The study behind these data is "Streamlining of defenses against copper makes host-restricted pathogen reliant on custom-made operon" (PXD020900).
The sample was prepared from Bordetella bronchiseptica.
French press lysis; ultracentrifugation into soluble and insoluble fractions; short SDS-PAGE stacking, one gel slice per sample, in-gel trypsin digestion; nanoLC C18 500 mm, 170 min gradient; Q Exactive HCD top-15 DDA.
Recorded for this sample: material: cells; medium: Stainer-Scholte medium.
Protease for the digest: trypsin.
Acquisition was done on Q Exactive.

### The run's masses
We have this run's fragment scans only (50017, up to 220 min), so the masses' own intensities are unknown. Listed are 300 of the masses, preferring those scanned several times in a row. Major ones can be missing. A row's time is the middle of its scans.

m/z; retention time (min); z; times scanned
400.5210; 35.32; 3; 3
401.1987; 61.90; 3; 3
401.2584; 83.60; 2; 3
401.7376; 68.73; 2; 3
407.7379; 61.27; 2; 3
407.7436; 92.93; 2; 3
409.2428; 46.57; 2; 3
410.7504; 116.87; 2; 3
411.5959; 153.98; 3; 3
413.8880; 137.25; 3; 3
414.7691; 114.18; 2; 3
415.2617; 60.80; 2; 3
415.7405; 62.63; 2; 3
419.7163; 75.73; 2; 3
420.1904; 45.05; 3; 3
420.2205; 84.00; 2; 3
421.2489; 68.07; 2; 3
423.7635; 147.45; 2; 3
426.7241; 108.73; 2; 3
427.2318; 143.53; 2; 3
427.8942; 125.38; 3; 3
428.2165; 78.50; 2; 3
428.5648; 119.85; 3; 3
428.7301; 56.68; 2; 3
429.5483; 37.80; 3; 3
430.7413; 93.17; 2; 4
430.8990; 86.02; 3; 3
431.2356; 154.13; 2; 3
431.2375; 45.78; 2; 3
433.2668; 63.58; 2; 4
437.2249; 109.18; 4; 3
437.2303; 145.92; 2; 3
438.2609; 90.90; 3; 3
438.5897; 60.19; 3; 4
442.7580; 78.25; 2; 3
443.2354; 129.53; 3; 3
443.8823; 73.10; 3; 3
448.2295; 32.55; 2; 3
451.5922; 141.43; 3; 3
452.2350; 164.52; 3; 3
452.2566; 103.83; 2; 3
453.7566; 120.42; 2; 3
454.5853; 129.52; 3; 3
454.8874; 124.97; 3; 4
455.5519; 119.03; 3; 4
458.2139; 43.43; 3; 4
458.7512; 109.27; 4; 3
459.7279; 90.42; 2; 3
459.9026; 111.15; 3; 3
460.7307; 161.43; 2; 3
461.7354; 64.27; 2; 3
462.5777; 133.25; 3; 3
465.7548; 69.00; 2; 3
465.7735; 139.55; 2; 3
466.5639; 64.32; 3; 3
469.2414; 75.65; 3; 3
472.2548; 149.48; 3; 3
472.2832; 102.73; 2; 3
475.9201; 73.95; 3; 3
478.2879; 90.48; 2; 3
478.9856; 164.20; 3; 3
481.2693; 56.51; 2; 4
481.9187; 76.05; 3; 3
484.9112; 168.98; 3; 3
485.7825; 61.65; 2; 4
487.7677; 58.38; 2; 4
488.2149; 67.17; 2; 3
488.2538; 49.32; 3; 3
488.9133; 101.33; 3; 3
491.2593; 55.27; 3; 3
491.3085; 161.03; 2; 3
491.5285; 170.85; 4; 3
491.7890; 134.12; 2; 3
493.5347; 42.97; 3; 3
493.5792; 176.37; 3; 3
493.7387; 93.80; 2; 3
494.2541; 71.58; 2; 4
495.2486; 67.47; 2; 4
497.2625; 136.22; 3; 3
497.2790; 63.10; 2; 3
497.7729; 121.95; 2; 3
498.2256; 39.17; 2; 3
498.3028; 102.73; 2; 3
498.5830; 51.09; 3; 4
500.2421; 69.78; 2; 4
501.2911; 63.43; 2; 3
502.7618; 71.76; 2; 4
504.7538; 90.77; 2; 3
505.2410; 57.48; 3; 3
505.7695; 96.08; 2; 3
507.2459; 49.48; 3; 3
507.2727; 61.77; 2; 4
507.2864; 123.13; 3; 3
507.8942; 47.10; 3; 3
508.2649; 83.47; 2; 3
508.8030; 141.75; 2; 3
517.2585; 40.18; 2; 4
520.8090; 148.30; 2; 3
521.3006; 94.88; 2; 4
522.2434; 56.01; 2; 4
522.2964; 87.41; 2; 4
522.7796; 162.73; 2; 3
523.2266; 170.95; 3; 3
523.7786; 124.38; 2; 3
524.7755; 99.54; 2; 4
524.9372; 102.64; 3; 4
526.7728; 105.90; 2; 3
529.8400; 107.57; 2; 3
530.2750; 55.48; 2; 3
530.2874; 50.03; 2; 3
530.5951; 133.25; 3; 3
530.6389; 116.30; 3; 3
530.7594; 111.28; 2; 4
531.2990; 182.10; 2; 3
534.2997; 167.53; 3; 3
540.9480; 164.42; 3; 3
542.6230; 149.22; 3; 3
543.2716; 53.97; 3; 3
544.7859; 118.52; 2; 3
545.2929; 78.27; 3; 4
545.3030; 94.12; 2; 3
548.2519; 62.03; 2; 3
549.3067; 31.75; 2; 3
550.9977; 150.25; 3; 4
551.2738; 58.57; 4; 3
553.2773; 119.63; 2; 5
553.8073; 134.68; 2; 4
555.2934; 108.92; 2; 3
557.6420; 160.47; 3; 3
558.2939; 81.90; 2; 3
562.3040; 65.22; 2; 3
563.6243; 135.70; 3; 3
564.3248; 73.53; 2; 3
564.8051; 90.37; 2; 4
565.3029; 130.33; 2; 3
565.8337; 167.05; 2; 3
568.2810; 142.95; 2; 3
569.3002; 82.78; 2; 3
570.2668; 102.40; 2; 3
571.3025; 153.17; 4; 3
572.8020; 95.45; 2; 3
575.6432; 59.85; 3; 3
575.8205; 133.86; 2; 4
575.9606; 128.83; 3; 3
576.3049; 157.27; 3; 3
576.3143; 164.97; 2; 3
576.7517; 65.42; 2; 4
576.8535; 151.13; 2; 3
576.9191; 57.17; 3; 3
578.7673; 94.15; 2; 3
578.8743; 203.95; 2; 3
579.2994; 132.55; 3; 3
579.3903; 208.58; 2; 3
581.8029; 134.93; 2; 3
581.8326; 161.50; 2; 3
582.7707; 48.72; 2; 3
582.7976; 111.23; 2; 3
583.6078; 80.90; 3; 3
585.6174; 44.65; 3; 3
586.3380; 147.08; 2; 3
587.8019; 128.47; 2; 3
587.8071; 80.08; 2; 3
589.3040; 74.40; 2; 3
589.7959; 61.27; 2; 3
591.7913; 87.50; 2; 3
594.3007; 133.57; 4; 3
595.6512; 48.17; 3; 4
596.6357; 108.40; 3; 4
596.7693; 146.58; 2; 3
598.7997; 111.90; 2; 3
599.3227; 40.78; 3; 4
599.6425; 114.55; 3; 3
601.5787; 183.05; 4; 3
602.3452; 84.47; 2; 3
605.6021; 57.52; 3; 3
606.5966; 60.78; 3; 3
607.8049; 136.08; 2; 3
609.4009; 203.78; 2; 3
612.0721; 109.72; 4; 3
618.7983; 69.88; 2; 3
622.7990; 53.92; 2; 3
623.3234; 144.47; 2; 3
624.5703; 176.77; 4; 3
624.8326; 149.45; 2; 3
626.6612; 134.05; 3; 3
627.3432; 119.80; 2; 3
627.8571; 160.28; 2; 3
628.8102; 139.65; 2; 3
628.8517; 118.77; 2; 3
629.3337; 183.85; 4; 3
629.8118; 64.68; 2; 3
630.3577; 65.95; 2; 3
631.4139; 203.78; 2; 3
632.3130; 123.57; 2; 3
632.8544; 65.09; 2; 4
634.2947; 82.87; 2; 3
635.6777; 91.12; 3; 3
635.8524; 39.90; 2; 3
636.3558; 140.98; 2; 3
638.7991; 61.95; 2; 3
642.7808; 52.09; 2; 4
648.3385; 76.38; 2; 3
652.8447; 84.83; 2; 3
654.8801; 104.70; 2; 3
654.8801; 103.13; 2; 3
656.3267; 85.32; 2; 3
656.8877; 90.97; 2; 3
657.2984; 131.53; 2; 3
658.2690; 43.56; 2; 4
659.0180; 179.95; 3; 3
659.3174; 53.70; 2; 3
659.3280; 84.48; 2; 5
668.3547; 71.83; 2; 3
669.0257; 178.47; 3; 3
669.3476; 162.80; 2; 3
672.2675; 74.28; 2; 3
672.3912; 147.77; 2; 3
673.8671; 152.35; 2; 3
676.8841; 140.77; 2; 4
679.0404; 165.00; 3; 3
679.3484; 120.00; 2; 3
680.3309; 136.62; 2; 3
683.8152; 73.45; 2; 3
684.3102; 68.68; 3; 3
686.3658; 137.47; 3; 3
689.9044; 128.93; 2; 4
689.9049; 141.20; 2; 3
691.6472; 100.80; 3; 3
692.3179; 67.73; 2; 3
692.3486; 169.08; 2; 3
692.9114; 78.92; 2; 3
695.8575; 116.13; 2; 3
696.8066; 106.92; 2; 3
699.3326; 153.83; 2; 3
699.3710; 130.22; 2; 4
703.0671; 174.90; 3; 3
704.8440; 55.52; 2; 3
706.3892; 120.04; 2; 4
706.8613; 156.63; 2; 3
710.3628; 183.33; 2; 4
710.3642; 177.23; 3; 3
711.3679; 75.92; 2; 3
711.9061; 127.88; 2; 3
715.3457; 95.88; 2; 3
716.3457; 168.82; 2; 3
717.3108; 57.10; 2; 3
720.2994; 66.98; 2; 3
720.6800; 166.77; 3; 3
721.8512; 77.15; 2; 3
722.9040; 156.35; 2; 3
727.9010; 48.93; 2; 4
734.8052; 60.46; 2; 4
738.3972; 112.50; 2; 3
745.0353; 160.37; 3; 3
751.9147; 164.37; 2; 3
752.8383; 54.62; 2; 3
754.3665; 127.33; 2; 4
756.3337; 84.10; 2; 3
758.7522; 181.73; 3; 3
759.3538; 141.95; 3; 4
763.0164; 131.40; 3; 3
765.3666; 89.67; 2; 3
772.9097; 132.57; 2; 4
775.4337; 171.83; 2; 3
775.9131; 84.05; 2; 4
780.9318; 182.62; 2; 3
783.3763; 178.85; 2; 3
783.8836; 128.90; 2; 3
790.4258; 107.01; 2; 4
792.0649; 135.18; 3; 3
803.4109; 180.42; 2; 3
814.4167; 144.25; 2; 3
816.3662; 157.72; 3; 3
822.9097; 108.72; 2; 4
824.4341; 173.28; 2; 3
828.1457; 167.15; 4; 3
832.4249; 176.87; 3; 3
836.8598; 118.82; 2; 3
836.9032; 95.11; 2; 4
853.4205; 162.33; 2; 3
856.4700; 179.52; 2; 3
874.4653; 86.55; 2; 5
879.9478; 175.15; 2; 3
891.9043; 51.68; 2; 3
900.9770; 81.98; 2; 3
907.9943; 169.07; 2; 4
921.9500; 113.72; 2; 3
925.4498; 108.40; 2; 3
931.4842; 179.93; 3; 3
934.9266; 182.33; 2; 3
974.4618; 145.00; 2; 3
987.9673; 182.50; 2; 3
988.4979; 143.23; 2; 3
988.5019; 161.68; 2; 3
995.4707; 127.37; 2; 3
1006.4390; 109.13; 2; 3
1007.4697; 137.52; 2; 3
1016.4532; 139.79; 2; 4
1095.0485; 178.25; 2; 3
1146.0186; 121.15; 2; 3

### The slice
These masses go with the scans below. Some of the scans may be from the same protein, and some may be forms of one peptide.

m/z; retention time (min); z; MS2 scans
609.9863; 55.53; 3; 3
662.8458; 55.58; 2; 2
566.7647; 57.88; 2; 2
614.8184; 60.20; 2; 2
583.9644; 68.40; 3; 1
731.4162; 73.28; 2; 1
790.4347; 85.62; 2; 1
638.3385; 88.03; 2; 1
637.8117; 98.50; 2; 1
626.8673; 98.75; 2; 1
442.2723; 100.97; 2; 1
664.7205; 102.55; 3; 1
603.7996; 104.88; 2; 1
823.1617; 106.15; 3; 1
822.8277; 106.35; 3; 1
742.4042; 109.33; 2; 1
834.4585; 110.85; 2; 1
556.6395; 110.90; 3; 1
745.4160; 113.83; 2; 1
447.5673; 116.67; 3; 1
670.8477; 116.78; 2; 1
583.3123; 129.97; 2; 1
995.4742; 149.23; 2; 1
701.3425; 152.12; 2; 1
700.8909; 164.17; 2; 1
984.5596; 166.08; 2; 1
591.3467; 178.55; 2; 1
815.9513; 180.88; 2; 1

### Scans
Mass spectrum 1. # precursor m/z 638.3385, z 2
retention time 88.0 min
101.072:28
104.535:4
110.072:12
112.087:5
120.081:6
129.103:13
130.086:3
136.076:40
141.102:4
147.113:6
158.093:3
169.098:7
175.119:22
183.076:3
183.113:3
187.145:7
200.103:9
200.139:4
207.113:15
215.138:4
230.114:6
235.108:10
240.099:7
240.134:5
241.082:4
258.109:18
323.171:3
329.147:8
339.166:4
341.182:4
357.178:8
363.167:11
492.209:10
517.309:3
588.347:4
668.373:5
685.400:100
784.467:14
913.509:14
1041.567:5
Annotated peaks: 175.119 -> y1 | 517.309 -> y5 | 588.347 -> y6 | 685.400 -> y7 | 784.467 -> y8 | 913.509 -> y9 | 1041.567 -> y10 | 235.108 -> b2 | 363.167 -> b3 | 492.209 -> b4 | 158.093 -> y1-NH3 | 668.373 -> y7-NH3 | 207.113 -> a2 | 141.102 -> int PA-CO | 169.098 -> int PA | 200.103 -> int AQ | 230.114 -> int QE-CO | 240.099 -> int QE-H2O | 240.134 -> int PAA | 258.109 -> int QE | 329.147 -> int AQE | 339.166 -> int QEV-H2O | 341.182 -> int PAAT | 357.178 -> int QEV | 101.072 -> immonium Q | 112.087 -> immonium R-NH3 | 136.076 -> immonium Y
Leading candidate: YAQEVPAATVAR 99%
Source protein: Probable extracellular solute-binding protein (BB4933, A0A0H3LS24)

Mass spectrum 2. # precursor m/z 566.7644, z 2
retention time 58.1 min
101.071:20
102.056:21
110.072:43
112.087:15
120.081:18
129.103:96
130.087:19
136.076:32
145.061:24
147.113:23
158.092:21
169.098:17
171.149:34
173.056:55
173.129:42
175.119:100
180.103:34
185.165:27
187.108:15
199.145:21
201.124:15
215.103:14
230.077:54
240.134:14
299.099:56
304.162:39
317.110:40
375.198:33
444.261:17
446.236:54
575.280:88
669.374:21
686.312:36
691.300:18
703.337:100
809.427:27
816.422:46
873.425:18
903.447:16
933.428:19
Annotated peaks: 175.119 -> y1 | 304.162 -> y2 | 375.198 -> y3 | 446.236 -> y4 | 575.280 -> y5 | 703.337 -> y6 | 816.422 -> y7 | 903.447 -> y8 | 173.056 -> b2 | 230.077 -> b3 | 317.110 -> b4 | 158.092 -> y1-NH3 | 686.312 -> y6-NH3 | 299.099 -> b4-H2O | 145.061 -> a2 | 173.129 -> int SL-CO | 201.124 -> int SL | 101.071 -> immonium Q | 102.056 -> immonium E | 112.087 -> immonium R-NH3
Leading candidate: DGGSLQEAAER 99%
Source protein: HTH-type transcriptional regulator MetR (L490_1879, A0ABR4RD83)

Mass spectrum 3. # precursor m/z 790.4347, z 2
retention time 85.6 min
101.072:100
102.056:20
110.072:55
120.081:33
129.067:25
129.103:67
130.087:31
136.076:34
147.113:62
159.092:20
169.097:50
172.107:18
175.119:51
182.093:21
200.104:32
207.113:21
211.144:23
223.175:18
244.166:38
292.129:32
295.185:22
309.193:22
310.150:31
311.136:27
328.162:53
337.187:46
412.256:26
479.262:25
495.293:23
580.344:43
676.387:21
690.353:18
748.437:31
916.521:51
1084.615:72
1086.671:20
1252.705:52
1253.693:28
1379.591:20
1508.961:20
Annotated peaks: 147.113 -> y1 | 244.166 -> y2 | 412.256 -> y4 | 580.344 -> y6 | 748.437 -> y8 | 916.521 -> y10 | 1084.615 -> y12 | 1252.705 -> y14 | 200.104 -> b2 | 328.162 -> b3 | 129.103 -> y1-H2O | 130.087 -> y1-NH3 | 182.093 -> b2-H2O | 310.150 -> b3-H2O | 311.136 -> b3-NH3 | 101.072 -> a1 | 172.107 -> a2 | 169.097 -> int PA | 337.187 -> int PAPA
Leading candidate: QAQPAPAPAPAPAPAPK 99%
Source protein: Filamentous hemagglutinin/adhesin (fhaB, A0A0H3LWR4)

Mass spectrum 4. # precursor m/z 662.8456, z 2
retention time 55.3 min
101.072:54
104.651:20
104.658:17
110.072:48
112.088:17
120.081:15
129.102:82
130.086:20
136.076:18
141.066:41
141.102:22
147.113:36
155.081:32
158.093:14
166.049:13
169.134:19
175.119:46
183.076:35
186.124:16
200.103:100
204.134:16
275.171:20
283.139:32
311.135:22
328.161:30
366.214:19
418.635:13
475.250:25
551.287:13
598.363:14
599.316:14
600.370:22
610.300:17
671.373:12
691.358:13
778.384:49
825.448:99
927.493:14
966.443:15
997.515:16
Annotated peaks: 147.113 -> y1 | 204.134 -> y2 | 275.171 -> y3 | 475.250 -> y5 | 671.373 -> y7 | 825.448 -> y9 | 200.103 -> b2 | 328.161 -> b3 | 129.102 -> y1-H2O | 130.086 -> y1-NH3 | 186.124 -> y2-H2O | 183.076 -> b2-NH3 | 311.135 -> b3-NH3 | 101.072 -> immonium Q
Leading candidate: AQQATPGPVAEAGK 99%
Source protein: Filamentous hemagglutinin/adhesin (fhaB, A0A0H3LWR4)

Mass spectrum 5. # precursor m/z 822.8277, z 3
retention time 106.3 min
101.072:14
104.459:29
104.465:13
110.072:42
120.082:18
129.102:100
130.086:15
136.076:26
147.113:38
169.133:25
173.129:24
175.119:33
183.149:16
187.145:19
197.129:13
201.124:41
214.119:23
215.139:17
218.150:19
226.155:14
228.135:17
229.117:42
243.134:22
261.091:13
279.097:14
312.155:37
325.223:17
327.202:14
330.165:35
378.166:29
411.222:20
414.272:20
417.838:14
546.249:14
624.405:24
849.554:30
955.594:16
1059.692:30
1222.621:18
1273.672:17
Annotated peaks: 147.113 -> y1 | 218.150 -> y2 | 414.272 -> y4 | 624.405 -> y6 | 849.554 -> y8 | 1059.692 -> y10 | 955.594 -> y18^2 | 229.117 -> b2 | 330.165 -> b3 | 129.102 -> y1-H2O | 130.086 -> y1-NH3 | 312.155 -> b3-H2O | 411.222 -> b4-H2O | 201.124 -> a2 | 325.223 -> int PVK | 101.072 -> immonium Q
Leading candidate: VETVQPVKPETAKPLPKPLPVAK 90%
Source protein: Filamentous hemagglutinin/adhesin (fhaB, A0A0H3LWR4)

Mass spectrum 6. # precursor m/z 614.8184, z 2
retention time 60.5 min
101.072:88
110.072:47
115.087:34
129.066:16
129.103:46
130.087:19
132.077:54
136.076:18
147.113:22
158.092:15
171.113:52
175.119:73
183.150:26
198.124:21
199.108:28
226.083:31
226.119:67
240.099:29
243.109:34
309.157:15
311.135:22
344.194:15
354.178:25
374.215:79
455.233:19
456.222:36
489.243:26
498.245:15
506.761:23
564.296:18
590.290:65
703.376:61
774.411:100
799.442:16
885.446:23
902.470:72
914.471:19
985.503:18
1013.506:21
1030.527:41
Annotated peaks: 175.119 -> y1 | 374.215 -> y3 | 489.243 -> y4 | 590.290 -> y5 | 703.376 -> y6 | 774.411 -> y7 | 902.470 -> y8 | 1030.527 -> y9 | 564.296 -> y10^2 | 199.108 -> b2 | 158.092 -> y1-NH3 | 885.446 -> y8-NH3 | 1013.506 -> y9-NH3 | 506.761 -> y9-H2O^2 | 309.157 -> b3-H2O | 171.113 -> a2 | 198.124 -> int PQ-CO | 226.119 -> int PQ | 354.178 -> int PQQ | 101.072 -> immonium Q
Leading candidate: TPQQALTDAQR 99%
Source protein: Probable extracellular solute-binding protein (BB4933, A0A0H3LS24)

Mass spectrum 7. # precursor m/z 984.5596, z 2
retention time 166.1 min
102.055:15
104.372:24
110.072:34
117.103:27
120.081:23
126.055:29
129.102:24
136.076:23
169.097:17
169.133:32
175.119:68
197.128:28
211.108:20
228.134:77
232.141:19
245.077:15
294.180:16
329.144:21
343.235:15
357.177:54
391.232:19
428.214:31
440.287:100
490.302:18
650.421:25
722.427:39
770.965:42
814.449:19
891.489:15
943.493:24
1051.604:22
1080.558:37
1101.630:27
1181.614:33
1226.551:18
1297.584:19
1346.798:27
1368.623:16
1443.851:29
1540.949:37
Annotated peaks: 343.235 -> y3 | 440.287 -> y4 | 650.421 -> y6 | 1051.604 -> y10 | 1346.798 -> y13 | 1443.851 -> y14 | 722.427 -> y14^2 | 770.965 -> y15^2 | 228.134 -> b2 | 357.177 -> b3 | 428.214 -> b4 | 129.102 -> y1-H2O | 211.108 -> b2-NH3 | 169.097 -> int AP | 169.133 -> int PV-CO | 197.128 -> int PV | 294.180 -> int PPV | 329.144 -> int QEA | 391.232 -> int PPPV | 490.302 -> int PPPVV | 102.055 -> immonium E
Leading candidate: VQEAPPPVVATTQPLPPVK 99%
Source protein: Filamentous hemagglutinin/adhesin (fhaB, A0A0H3LWR4)

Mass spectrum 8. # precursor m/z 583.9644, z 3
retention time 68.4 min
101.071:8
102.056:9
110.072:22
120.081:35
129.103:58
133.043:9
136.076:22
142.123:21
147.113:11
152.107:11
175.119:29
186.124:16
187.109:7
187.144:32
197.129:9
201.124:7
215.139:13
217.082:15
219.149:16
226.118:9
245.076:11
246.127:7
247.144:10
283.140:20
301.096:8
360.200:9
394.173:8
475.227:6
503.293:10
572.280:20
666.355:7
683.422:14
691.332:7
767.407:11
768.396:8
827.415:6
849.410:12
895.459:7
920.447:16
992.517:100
Annotated peaks: 175.119 -> y1 | 503.293 -> y4 | 666.355 -> y5 | 767.407 -> y6 | 895.459 -> y7 | 992.517 -> y8 | 215.139 -> b2 | 197.129 -> b2-H2O | 187.144 -> a2 | 101.071 -> immonium Q | 102.056 -> immonium E | 136.076 -> immonium Y
Leading candidate: LTDENGKPQTYTINR 99%
Source protein: Filamentous hemagglutinin/adhesin (fhaB, A0A0H3LWR4)

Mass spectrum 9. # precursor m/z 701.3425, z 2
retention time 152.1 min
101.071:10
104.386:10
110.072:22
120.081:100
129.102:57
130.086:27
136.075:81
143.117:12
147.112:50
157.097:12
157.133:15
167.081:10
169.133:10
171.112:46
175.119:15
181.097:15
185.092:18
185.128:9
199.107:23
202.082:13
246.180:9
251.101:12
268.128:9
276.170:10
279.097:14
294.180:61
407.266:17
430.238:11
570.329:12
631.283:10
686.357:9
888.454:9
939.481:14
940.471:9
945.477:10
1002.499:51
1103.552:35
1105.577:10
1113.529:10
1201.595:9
Annotated peaks: 147.112 -> y1 | 294.180 -> y2 | 407.266 -> y3 | 570.329 -> y4 | 888.454 -> y7 | 945.477 -> y8 | 1002.499 -> y9 | 1103.552 -> y10 | 202.082 -> b3 | 129.102 -> y1-H2O | 130.086 -> y1-NH3 | 276.170 -> y2-H2O | 157.097 -> int SP-CO | 167.081 -> int SP-H2O | 171.112 -> int PT-CO | 181.097 -> int PT-H2O | 185.092 -> int SP | 199.107 -> int PT | 120.081 -> immonium F | 136.075 -> immonium Y
Leading candidate: GGSPTGGGNFYIFK 99%
Source protein: Probable extracellular solute-binding protein (BB4933, A0A0H3LS24)

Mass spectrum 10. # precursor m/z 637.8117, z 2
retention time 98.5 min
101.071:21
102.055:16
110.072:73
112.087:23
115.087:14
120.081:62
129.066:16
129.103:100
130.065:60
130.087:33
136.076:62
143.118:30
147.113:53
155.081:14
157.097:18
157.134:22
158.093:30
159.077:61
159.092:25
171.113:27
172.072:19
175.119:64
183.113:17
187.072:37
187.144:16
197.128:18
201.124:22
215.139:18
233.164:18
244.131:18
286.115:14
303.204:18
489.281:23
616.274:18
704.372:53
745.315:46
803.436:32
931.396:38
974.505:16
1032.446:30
Annotated peaks: 147.113 -> y1 | 303.204 -> y3 | 489.281 -> y4 | 704.372 -> y6 | 803.436 -> y7 | 974.505 -> y9 | 187.072 -> b2 | 129.103 -> y1-H2O | 130.087 -> y1-NH3 | 159.077 -> a2 | 286.115 -> int NGN | 101.071 -> immonium Q | 159.092 -> immonium W
Leading candidate: DANGNVSQWGVK 99%
Source protein: Probable extracellular solute-binding protein (BB4933, A0A0H3LS24)

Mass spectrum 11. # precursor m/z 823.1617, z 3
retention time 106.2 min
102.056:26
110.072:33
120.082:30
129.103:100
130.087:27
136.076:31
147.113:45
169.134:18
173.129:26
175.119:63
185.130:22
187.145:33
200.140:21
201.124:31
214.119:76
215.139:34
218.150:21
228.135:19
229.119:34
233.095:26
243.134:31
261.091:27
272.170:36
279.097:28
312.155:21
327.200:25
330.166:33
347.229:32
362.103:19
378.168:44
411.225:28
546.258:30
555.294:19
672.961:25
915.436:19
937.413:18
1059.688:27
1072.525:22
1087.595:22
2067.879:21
Annotated peaks: 147.113 -> y1 | 218.150 -> y2 | 1059.688 -> y10 | 229.119 -> b2 | 330.166 -> b3 | 129.103 -> y1-H2O | 130.087 -> y1-NH3 | 200.140 -> y2-H2O | 312.155 -> b3-H2O | 411.225 -> b4-H2O | 201.124 -> a2 | 102.056 -> immonium E
Leading candidate: VETVQPVKPETAKPLPKPLPVAK via the M+1 peak 60%
Source protein: Filamentous hemagglutinin/adhesin (fhaB, A0A0H3LWR4), if the peptide is right

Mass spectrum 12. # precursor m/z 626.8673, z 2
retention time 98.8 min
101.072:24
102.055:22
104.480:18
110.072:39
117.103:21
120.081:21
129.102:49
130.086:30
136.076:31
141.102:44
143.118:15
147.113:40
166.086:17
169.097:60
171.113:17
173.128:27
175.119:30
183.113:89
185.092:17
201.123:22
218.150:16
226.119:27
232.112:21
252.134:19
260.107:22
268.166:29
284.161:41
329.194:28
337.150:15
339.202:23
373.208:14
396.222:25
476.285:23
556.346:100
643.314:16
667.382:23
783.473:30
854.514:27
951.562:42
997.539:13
Annotated peaks: 147.113 -> y1 | 218.150 -> y2 | 556.346 -> y5 | 783.473 -> y7 | 854.514 -> y8 | 951.562 -> y9 | 476.285 -> y9^2 | 201.123 -> b2 | 129.102 -> y1-H2O | 130.086 -> y1-NH3 | 667.382 -> y6-NH3 | 183.113 -> b2-H2O | 284.161 -> b3-H2O | 173.128 -> a2 | 141.102 -> int PA-CO | 143.118 -> int AV-CO | 169.097 -> int PA | 171.113 -> int AV | 226.119 -> int QP | 268.166 -> int PAV | 339.202 -> int PQL | 396.222 -> int PAVQ | 101.072 -> immonium Q
Leading candidate: VTTPAVQPQLAK 99%
Source protein: Filamentous hemagglutinin/adhesin (fhaB, A0A0H3LWR4)

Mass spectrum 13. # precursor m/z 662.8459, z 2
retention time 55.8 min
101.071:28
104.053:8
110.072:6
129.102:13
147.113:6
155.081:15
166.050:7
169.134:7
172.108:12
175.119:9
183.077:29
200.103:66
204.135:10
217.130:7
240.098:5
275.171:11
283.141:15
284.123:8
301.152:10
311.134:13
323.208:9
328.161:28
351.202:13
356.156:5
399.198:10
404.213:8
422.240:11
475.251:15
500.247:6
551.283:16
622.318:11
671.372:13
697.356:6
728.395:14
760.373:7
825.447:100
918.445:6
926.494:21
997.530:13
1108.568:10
Same precursor as scan 4. The peaks in common include scan 4's b2, b3, y1, y2, y3, y5, y7 and y9.
Annotated peaks: 147.113 -> y1 | 204.135 -> y2 | 275.171 -> y3 | 404.213 -> y4 | 475.251 -> y5 | 671.372 -> y7 | 728.395 -> y8 | 825.447 -> y9 | 926.494 -> y10 | 997.530 -> y11 | 200.103 -> b2 | 328.161 -> b3 | 399.198 -> b4 | 500.247 -> b5 | 129.102 -> y1-H2O | 1108.568 -> y12-NH3 | 183.077 -> b2-NH3 | 311.134 -> b3-NH3 | 172.108 -> a2 | 155.081 -> int PG | 283.141 -> int QAT-H2O | 301.152 -> int QAT | 351.202 -> int PGPV | 422.240 -> int PGPVA | 551.283 -> int PGPVAE | 101.071 -> immonium Q
Leading candidate: AQQATPGPVAEAGK 99%
Source protein: Filamentous hemagglutinin/adhesin (fhaB, A0A0H3LWR4)

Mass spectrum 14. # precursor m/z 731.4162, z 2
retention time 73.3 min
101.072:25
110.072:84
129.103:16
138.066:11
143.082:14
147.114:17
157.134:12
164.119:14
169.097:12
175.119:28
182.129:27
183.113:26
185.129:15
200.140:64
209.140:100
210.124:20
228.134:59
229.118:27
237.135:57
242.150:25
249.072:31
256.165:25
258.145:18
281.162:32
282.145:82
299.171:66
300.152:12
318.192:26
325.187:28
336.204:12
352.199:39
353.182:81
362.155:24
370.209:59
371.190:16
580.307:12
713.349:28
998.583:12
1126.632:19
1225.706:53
Annotated peaks: 175.119 -> y1 | 998.583 -> y8 | 1126.632 -> y9 | 1225.706 -> y10 | 237.135 -> b2 | 336.204 -> b3 | 318.192 -> b3-H2O | 209.140 -> a2 | 101.072 -> immonium Q | 110.072 -> immonium H
Leading candidate: HVVQQQVQVLQR 90%
Source protein: Filamentous hemagglutinin/adhesin (fhaB, A0A0H3LWR4)

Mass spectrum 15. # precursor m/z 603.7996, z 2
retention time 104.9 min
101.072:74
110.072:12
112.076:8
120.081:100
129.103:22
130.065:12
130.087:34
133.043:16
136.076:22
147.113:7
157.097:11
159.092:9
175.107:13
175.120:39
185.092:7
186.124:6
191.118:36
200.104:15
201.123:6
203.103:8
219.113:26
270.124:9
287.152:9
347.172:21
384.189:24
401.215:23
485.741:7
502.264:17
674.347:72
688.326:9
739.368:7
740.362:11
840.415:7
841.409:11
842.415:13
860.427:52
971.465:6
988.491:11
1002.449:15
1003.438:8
Annotated peaks: 175.120 -> y1 | 401.215 -> y3 | 502.264 -> y4 | 674.347 -> y6 | 860.427 -> y7 | 988.491 -> y8 | 219.113 -> b2 | 347.172 -> b3 | 384.189 -> y3-NH3 | 842.415 -> y7-H2O | 971.465 -> y8-NH3 | 485.741 -> y8-H2O^2 | 191.118 -> a2 | 175.107 -> int TT-CO | 185.092 -> int TT-H2O | 200.104 -> int AQ | 203.103 -> int TT | 101.072 -> immonium Q | 120.081 -> immonium F | 159.092 -> immonium W
Leading candidate: FAQWATTPER 99%
Source protein: Probable extracellular solute-binding protein (BB4933, A0A0H3LS24)

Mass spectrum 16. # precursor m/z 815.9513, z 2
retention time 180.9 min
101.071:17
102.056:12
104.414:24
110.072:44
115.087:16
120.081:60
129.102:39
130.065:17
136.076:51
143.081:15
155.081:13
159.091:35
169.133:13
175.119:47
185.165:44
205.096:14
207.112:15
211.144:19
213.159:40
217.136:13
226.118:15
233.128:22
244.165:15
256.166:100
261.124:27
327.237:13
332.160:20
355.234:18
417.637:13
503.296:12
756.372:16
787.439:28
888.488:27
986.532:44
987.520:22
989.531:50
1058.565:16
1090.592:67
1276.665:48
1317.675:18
Annotated peaks: 175.119 -> y1 | 503.296 -> y4 | 787.439 -> y7 | 888.488 -> y8 | 989.531 -> y9 | 1090.592 -> y10 | 1276.665 -> y11 | 143.081 -> b2 | 256.166 -> b3 | 355.234 -> b4 | 115.087 -> a2 | 327.237 -> a4 | 185.165 -> int IV-CO | 213.159 -> int IV | 159.091 -> immonium W
Leading candidate: AAIVWTTTGNLTNIR 99%
Source protein: Probable extracellular solute-binding protein (BB4933, A0A0H3LS24)

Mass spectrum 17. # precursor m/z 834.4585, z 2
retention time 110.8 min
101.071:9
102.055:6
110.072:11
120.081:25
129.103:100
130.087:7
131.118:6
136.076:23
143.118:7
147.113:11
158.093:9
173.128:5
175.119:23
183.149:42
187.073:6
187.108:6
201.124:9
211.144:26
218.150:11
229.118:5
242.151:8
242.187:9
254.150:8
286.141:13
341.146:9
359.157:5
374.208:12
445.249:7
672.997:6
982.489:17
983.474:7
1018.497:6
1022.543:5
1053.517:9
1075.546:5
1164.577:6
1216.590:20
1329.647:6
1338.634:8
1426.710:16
Annotated peaks: 147.113 -> y1 | 218.150 -> y2 | 982.489 -> y9 | 1053.517 -> y10 | 1216.590 -> y11 | 1329.647 -> y12 | 1426.710 -> y13 | 242.187 -> b2 | 129.103 -> y1-H2O | 130.087 -> y1-NH3 | 201.124 -> y2-NH3 | 374.208 -> int PIY | 101.071 -> immonium Q | 136.076 -> immonium Y
Leading candidate: IKPIYAGTYQDSIAK 90%
Source protein: Probable extracellular solute-binding protein (BB4933, A0A0H3LS24)

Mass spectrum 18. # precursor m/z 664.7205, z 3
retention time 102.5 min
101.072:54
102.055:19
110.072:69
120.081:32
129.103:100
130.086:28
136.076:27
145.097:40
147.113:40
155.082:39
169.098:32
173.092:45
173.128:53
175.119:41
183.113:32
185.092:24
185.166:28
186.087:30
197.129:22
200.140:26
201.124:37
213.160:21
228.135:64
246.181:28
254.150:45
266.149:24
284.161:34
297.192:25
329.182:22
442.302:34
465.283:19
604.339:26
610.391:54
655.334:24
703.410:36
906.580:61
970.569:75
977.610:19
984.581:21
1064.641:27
Annotated peaks: 147.113 -> y1 | 246.181 -> y2 | 173.128 -> y3^2 | 442.302 -> y4 | 610.391 -> y6 | 906.580 -> y9 | 977.610 -> y10 | 1064.641 -> y11 | 173.092 -> b2 | 129.103 -> y1-H2O | 130.086 -> y1-NH3 | 155.082 -> b2-H2O | 254.150 -> b3-H2O | 145.097 -> a2 | 266.149 -> int PAP | 297.192 -> int PAK | 329.182 -> int TVQ | 465.283 -> int PAKPA | 101.072 -> immonium Q
Leading candidate: ATVTTVQVQSAPAKPAPVVK 90%
Source protein: Filamentous hemagglutinin/adhesin (fhaB, A0A0H3LWR4)

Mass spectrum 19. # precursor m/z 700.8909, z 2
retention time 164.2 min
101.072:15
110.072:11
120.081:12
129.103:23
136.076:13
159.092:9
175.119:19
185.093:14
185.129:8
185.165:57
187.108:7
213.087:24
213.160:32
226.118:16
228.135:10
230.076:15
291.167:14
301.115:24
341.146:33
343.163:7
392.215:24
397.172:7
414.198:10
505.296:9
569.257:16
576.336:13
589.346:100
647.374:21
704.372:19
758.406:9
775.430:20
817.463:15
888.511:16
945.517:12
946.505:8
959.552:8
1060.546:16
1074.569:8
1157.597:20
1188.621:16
Annotated peaks: 291.167 -> y3 | 392.215 -> y4 | 505.296 -> y5 | 576.336 -> y6 | 647.374 -> y7 | 775.430 -> y8 | 888.511 -> y9 | 959.552 -> y10 | 1074.569 -> y11 | 1188.621 -> y12 | 213.160 -> b2 | 129.103 -> y1-H2O | 758.406 -> y8-NH3 | 185.165 -> a2 | 301.115 -> int NDA | 343.163 -> int LND | 414.198 -> int LNDA | 101.072 -> immonium Q
Leading candidate: VLNDALQAALTGSK 99%
Source protein: Probable extracellular solute-binding protein (BB4933, A0A0H3LS24)
Probably co-isolated: GSVPDQLDPVFAR (2+), giving 175.119 -> y1 | 589.346 -> y5 | 704.372 -> y6 | 945.517 -> y8 | 1060.546 -> y9 | 1157.597 -> y10

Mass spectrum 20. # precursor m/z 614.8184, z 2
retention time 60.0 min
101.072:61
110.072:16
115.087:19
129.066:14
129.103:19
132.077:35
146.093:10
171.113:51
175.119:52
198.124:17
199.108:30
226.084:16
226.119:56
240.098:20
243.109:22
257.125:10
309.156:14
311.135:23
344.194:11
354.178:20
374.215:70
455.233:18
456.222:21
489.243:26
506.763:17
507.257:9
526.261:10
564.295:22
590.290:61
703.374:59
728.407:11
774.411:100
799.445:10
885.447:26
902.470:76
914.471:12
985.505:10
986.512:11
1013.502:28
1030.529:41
The same precursor as scan 6. Recurring here: that scan's y3, y4, y5, y6, y7, y8, y9 and y10^2.
Annotated peaks: 175.119 -> y1 | 374.215 -> y3 | 489.243 -> y4 | 590.290 -> y5 | 703.374 -> y6 | 774.411 -> y7 | 902.470 -> y8 | 1030.529 -> y9 | 564.295 -> y10^2 | 199.108 -> b2 | 526.261 -> b5 | 885.447 -> y8-NH3 | 1013.502 -> y9-NH3 | 506.763 -> y9-H2O^2 | 507.257 -> y9-NH3^2 | 309.156 -> b3-H2O | 171.113 -> a2 | 198.124 -> int PQ-CO | 226.119 -> int PQ | 257.125 -> int QQ | 354.178 -> int PQQ | 101.072 -> immonium Q
Leading candidate: TPQQALTDAQR 99%
Source protein: Probable extracellular solute-binding protein (BB4933, A0A0H3LS24)

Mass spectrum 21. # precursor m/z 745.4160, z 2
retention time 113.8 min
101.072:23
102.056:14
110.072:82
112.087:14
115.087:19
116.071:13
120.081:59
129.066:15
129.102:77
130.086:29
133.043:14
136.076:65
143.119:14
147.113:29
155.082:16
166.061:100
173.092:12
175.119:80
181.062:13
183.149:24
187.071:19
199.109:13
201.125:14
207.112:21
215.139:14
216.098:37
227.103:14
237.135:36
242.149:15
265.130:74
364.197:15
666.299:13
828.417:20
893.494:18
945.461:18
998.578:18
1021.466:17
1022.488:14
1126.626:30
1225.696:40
Annotated peaks: 175.119 -> y1 | 998.578 -> y8 | 1126.626 -> y9 | 1225.696 -> y10 | 166.061 -> b1 | 265.130 -> b2 | 364.197 -> b3 | 237.135 -> a2 | 242.149 -> int LQ | 101.072 -> immonium Q | 110.072 -> immonium H | 112.087 -> immonium R-NH3
Leading candidate: [Formyl]-HVVQQQVQVLQR 30%
Source protein: Filamentous hemagglutinin/adhesin (fhaB, A0A0H3LWR4), if the peptide is right

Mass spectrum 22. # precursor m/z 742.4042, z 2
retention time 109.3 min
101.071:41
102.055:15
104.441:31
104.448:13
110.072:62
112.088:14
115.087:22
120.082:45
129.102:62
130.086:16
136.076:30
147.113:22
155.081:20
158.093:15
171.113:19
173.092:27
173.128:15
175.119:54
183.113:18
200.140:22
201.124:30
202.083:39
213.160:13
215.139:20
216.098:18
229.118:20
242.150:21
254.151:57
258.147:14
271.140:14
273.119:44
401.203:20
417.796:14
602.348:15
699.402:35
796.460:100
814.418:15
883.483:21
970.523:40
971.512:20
Annotated peaks: 147.113 -> y1 | 602.348 -> y6 | 699.402 -> y7 | 796.460 -> y8 | 883.483 -> y9 | 970.523 -> y10 | 173.092 -> b2 | 401.203 -> b4 | 129.102 -> y1-H2O | 130.086 -> y1-NH3 | 200.140 -> y2-H2O | 201.124 -> y2-NH3 | 155.081 -> b2-H2O | 254.151 -> b3-H2O | 258.147 -> int SVA | 102.055 -> immonium E
Leading candidate: ATVEISSPPPTSVAK 99%
Source protein: Filamentous hemagglutinin/adhesin (fhaB, A0A0H3LWR4)

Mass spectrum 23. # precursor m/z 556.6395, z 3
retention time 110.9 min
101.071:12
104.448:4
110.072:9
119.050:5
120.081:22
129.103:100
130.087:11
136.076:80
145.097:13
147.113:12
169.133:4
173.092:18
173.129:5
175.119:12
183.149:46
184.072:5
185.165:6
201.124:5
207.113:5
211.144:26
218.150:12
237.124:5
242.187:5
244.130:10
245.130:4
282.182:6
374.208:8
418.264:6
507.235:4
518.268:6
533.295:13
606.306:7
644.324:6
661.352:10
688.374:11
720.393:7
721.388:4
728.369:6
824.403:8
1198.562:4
Same neutral mass as scan 17, in a different charge state and at about the same time. Recurring here: scan 17's b2, y1 and y2.
Annotated peaks: 147.113 -> y1 | 218.150 -> y2 | 418.264 -> y4 | 533.295 -> y5 | 661.352 -> y6 | 242.187 -> b2 | 129.103 -> y1-H2O | 130.087 -> y1-NH3 | 201.124 -> y2-NH3 | 644.324 -> y6-NH3 | 374.208 -> int PIY | 101.071 -> immonium Q | 136.076 -> immonium Y
Leading candidate: IKPIYAGTYQDSIAK 99%
Source protein: Probable extracellular solute-binding protein (BB4933, A0A0H3LS24)

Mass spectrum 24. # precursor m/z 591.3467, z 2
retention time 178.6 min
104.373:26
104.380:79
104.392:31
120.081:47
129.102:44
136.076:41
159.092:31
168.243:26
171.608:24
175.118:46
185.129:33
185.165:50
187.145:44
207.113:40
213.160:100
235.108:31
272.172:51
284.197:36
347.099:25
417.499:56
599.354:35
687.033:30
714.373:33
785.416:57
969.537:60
Annotated peaks: 175.118 -> y1 | 272.172 -> y2 | 599.354 -> y5 | 714.373 -> y6 | 785.416 -> y7 | 969.537 -> y9 | 213.160 -> b2 | 284.197 -> b3 | 185.165 -> a2 | 185.129 -> int LA
Leading candidate: VLALADDVLPR 99%
Source protein: HTH-type transcriptional regulator MetR (L490_1879, A0ABR4RD83)

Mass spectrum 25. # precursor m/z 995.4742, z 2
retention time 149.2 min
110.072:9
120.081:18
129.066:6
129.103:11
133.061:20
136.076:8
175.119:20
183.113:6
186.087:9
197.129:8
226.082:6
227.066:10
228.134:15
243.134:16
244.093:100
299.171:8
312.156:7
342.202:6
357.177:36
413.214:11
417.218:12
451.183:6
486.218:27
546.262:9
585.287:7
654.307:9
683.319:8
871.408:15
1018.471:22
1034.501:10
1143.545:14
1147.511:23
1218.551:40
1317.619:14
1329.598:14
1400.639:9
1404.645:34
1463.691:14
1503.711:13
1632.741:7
Annotated peaks: 175.119 -> y1 | 417.218 -> y3 | 546.262 -> y4 | 683.319 -> y5 | 871.408 -> y7 | 1018.471 -> y8 | 1147.511 -> y9 | 1218.551 -> y10 | 1317.619 -> y11 | 1404.645 -> y12 | 1503.711 -> y13 | 1632.741 -> y14 | 244.093 -> b2 | 357.177 -> b3 | 486.218 -> b4 | 585.287 -> b5 | 226.082 -> b2-H2O | 227.066 -> b2-NH3 | 654.307 -> b6-H2O | 243.134 -> int LE | 342.202 -> int LEV | 110.072 -> immonium H | 120.081 -> immonium F
Leading candidate: DQLEVSVAEFSTHENQR via the M+1 peak 99%
Source protein: Probable extracellular solute-binding protein (BB4933, A0A0H3LS24)

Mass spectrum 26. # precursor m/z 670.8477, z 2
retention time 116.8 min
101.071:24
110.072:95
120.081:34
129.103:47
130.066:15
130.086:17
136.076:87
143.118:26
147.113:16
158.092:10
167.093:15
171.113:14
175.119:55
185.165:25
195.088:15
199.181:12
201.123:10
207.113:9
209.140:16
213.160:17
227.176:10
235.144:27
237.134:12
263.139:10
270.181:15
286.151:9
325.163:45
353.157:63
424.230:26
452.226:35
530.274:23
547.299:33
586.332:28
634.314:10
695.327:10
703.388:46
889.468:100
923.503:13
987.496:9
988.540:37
Annotated peaks: 175.119 -> y1 | 547.299 -> y4 | 703.388 -> y6 | 889.468 -> y7 | 988.540 -> y8 | 353.157 -> b4 | 452.226 -> b5 | 695.327 -> b7 | 158.092 -> y1-NH3 | 286.151 -> y2-NH3 | 530.274 -> y4-NH3 | 325.163 -> a4 | 424.230 -> a5 | 167.093 -> int GH-CO | 195.088 -> int GH | 209.140 -> int HV-CO | 237.134 -> int HV | 101.071 -> immonium Q | 110.072 -> immonium H | 120.081 -> immonium F
Leading candidate: TGGHVWGVPFQR 99%
Source protein: Probable extracellular solute-binding protein (BB4933, A0A0H3LS24)

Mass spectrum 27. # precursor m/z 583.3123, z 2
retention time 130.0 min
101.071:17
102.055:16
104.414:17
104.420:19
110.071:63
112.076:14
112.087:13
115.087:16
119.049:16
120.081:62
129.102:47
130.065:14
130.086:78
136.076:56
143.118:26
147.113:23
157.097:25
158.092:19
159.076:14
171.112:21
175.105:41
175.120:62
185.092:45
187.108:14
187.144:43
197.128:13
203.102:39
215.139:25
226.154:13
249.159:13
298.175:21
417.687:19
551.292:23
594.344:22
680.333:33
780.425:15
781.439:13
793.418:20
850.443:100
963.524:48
Annotated peaks: 175.120 -> y1 | 551.292 -> y4 | 680.333 -> y5 | 793.418 -> y6 | 850.443 -> y7 | 963.524 -> y8 | 203.102 -> b2 | 158.092 -> y1-NH3 | 185.092 -> b2-H2O | 298.175 -> b3-H2O | 175.105 -> a2 | 143.118 -> int LG-CO | 171.112 -> int LG | 187.144 -> int TL-CO | 197.128 -> int TL-H2O | 215.139 -> int TL | 101.071 -> immonium Q | 102.055 -> immonium E | 112.087 -> immonium R-NH3 | 120.081 -> immonium F
Leading candidate: TTLGLEQTFR 99%
Source protein: Filamentous hemagglutinin/adhesin (fhaB, A0A0H3LWR4)

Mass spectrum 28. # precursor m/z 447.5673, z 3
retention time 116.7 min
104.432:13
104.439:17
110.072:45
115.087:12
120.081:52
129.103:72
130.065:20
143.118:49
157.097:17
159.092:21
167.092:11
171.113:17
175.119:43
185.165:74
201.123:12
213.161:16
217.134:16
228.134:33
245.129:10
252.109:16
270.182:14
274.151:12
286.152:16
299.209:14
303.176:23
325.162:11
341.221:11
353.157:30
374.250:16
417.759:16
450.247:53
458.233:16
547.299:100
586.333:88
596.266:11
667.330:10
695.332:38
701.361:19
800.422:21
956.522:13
Same neutral mass as scan 26, in a different charge state and at about the same time. The peaks in common include scan 26's b4, b7, y1 and y4.
Annotated peaks: 175.119 -> y1 | 303.176 -> y2 | 450.247 -> y3 | 547.299 -> y4 | 274.151 -> y4^2 | 353.157 -> b4 | 695.332 -> b7 | 286.152 -> y2-NH3 | 325.162 -> a4 | 667.330 -> a7 | 252.109 -> int GGH | 110.072 -> immonium H | 120.081 -> immonium F | 159.092 -> immonium W
Leading candidate: TGGHVWGVPFQR 99%
Source protein: Probable extracellular solute-binding protein (BB4933, A0A0H3LS24)

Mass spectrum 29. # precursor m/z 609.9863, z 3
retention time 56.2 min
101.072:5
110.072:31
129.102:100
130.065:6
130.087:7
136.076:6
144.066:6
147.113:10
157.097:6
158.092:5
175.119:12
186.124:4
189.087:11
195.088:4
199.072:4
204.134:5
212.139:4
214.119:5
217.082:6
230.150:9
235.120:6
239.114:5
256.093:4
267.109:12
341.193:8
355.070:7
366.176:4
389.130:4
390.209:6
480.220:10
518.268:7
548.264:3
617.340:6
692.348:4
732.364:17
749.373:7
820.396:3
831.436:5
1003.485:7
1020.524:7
Annotated peaks: none made
Leading candidate: no confident match
Several fragments fit a peptide of similar m/z: DTGDVDVQGSAR (2+), giving 175.119 -> y1 | 217.082 -> b2 | 389.130 -> b4 | 390.209 -> y4 | 518.268 -> y5 | 617.340 -> y6 | 732.364 -> y7 | 831.436 -> y8 | 1003.485 -> y10

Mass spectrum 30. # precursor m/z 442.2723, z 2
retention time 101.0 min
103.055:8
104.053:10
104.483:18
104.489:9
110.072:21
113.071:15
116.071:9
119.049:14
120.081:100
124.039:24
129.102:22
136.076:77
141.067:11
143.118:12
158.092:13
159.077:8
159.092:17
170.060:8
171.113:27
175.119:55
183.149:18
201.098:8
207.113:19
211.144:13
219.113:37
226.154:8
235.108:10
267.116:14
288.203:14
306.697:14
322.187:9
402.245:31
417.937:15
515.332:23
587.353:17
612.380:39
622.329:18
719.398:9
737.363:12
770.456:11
Annotated peaks: 175.119 -> y1 | 402.245 -> y3 | 515.332 -> y4 | 612.380 -> y5 | 306.697 -> y5^2 | 770.456 -> y7 | 171.113 -> b2 | 158.092 -> y1-NH3 | 143.118 -> a2
Leading candidate: LGTPLLNR 99%
Source protein: HTH-type transcriptional regulator MetR (L490_1879, A0ABR4RD83)

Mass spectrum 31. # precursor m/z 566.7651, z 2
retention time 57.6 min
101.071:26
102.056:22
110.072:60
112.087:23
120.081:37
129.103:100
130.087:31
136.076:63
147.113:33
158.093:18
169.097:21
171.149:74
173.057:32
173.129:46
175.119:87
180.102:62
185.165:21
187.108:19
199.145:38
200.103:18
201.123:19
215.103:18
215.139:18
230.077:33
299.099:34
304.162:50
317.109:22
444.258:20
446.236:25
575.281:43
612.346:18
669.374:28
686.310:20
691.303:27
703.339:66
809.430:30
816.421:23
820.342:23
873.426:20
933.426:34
The same precursor as scan 2. The peaks in common include scan 2's b3, b4, y1, y2, y4, y5, y6 and y7.
Annotated peaks: 175.119 -> y1 | 304.162 -> y2 | 446.236 -> y4 | 575.281 -> y5 | 703.339 -> y6 | 816.421 -> y7 | 173.057 -> b2 | 230.077 -> b3 | 317.109 -> b4 | 158.093 -> y1-NH3 | 686.310 -> y6-NH3 | 299.099 -> b4-H2O | 101.071 -> immonium Q | 102.056 -> immonium E | 112.087 -> immonium R-NH3
Leading candidate: DGGSLQEAAER 99%
Source protein: HTH-type transcriptional regulator MetR (L490_1879, A0ABR4RD83)

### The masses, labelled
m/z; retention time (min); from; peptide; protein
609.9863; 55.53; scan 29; unlabelled; -
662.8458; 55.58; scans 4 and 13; AQQATPGPVAEAGK; fhaB
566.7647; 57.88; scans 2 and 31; DGGSLQEAAER; HTH-type transcriptional regulator MetR (A0ABR4RD83)
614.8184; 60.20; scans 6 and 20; TPQQALTDAQR; Probable extracellular solute-binding protein (A0A0H3LS24)
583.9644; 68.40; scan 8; LTDENGKPQTYTINR; fhaB
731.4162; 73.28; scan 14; HVVQQQVQVLQR; fhaB
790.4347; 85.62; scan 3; QAQPAPAPAPAPAPAPK; fhaB
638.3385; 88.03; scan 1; YAQEVPAATVAR; Probable extracellular solute-binding protein (A0A0H3LS24)
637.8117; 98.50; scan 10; DANGNVSQWGVK; Probable extracellular solute-binding protein (A0A0H3LS24)
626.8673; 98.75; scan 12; VTTPAVQPQLAK; fhaB
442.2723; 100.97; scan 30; LGTPLLNR; HTH-type transcriptional regulator MetR (A0ABR4RD83)
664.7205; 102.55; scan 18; ATVTTVQVQSAPAKPAPVVK; fhaB
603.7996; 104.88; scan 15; FAQWATTPER; Probable extracellular solute-binding protein (A0A0H3LS24)
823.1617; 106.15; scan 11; VETVQPVKPETAKPLPKPLPVAK via the M+1 peak (uncertain); fhaB, if the peptide is right
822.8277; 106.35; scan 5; VETVQPVKPETAKPLPKPLPVAK; fhaB
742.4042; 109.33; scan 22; ATVEISSPPPTSVAK; fhaB
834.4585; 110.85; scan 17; IKPIYAGTYQDSIAK; Probable extracellular solute-binding protein (A0A0H3LS24)
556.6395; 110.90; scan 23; IKPIYAGTYQDSIAK; Probable extracellular solute-binding protein (A0A0H3LS24)
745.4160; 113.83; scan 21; [Formyl]-HVVQQQVQVLQR (only a guess); fhaB, if the peptide is right
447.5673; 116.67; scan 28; TGGHVWGVPFQR; Probable extracellular solute-binding protein (A0A0H3LS24)
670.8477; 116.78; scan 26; TGGHVWGVPFQR; Probable extracellular solute-binding protein (A0A0H3LS24)
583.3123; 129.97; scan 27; TTLGLEQTFR; fhaB
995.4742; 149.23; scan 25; DQLEVSVAEFSTHENQR via the M+1 peak; Probable extracellular solute-binding protein (A0A0H3LS24)
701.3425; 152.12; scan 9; GGSPTGGGNFYIFK; Probable extracellular solute-binding protein (A0A0H3LS24)
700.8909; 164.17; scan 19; VLNDALQAALTGSK; Probable extracellular solute-binding protein (A0A0H3LS24)
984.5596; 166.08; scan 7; VQEAPPPVVATTQPLPPVK; fhaB
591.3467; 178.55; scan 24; VLALADDVLPR; HTH-type transcriptional regulator MetR (A0ABR4RD83)
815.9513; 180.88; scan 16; AAIVWTTTGNLTNIR; Probable extracellular solute-binding protein (A0A0H3LS24)

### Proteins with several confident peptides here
- Scans 1, 6, 9, 10, 15, 16, 17, 19, 20, 23, 25, 26 and 28: 10 peptides of Probable extracellular solute-binding protein (BB4933, A0A0H3LS24). These scans cover residues 62-76, 135-146, 186-197, 271-285, 303-316, 329-338, 364-392 and 396-420 of its 430 residues.
- Scans 2, 24, 30 and 31: 3 peptides of HTH-type transcriptional regulator MetR (L490_1879, A0ABR4RD83). These scans cover residues 15-25, 44-51 and 65-75 of its 309 residues.
- Scans 3, 4, 5, 7, 8, 12, 13, 14, 18, 22 and 27: 10 peptides of Filamentous hemagglutinin/adhesin (fhaB, A0A0H3LWR4). These scans cover residues 3358-3372, 3433-3537, 3559-3570, 3594-3608 and 3624-3633 of its 3652 residues. Scans 11 and 21 may belong here too.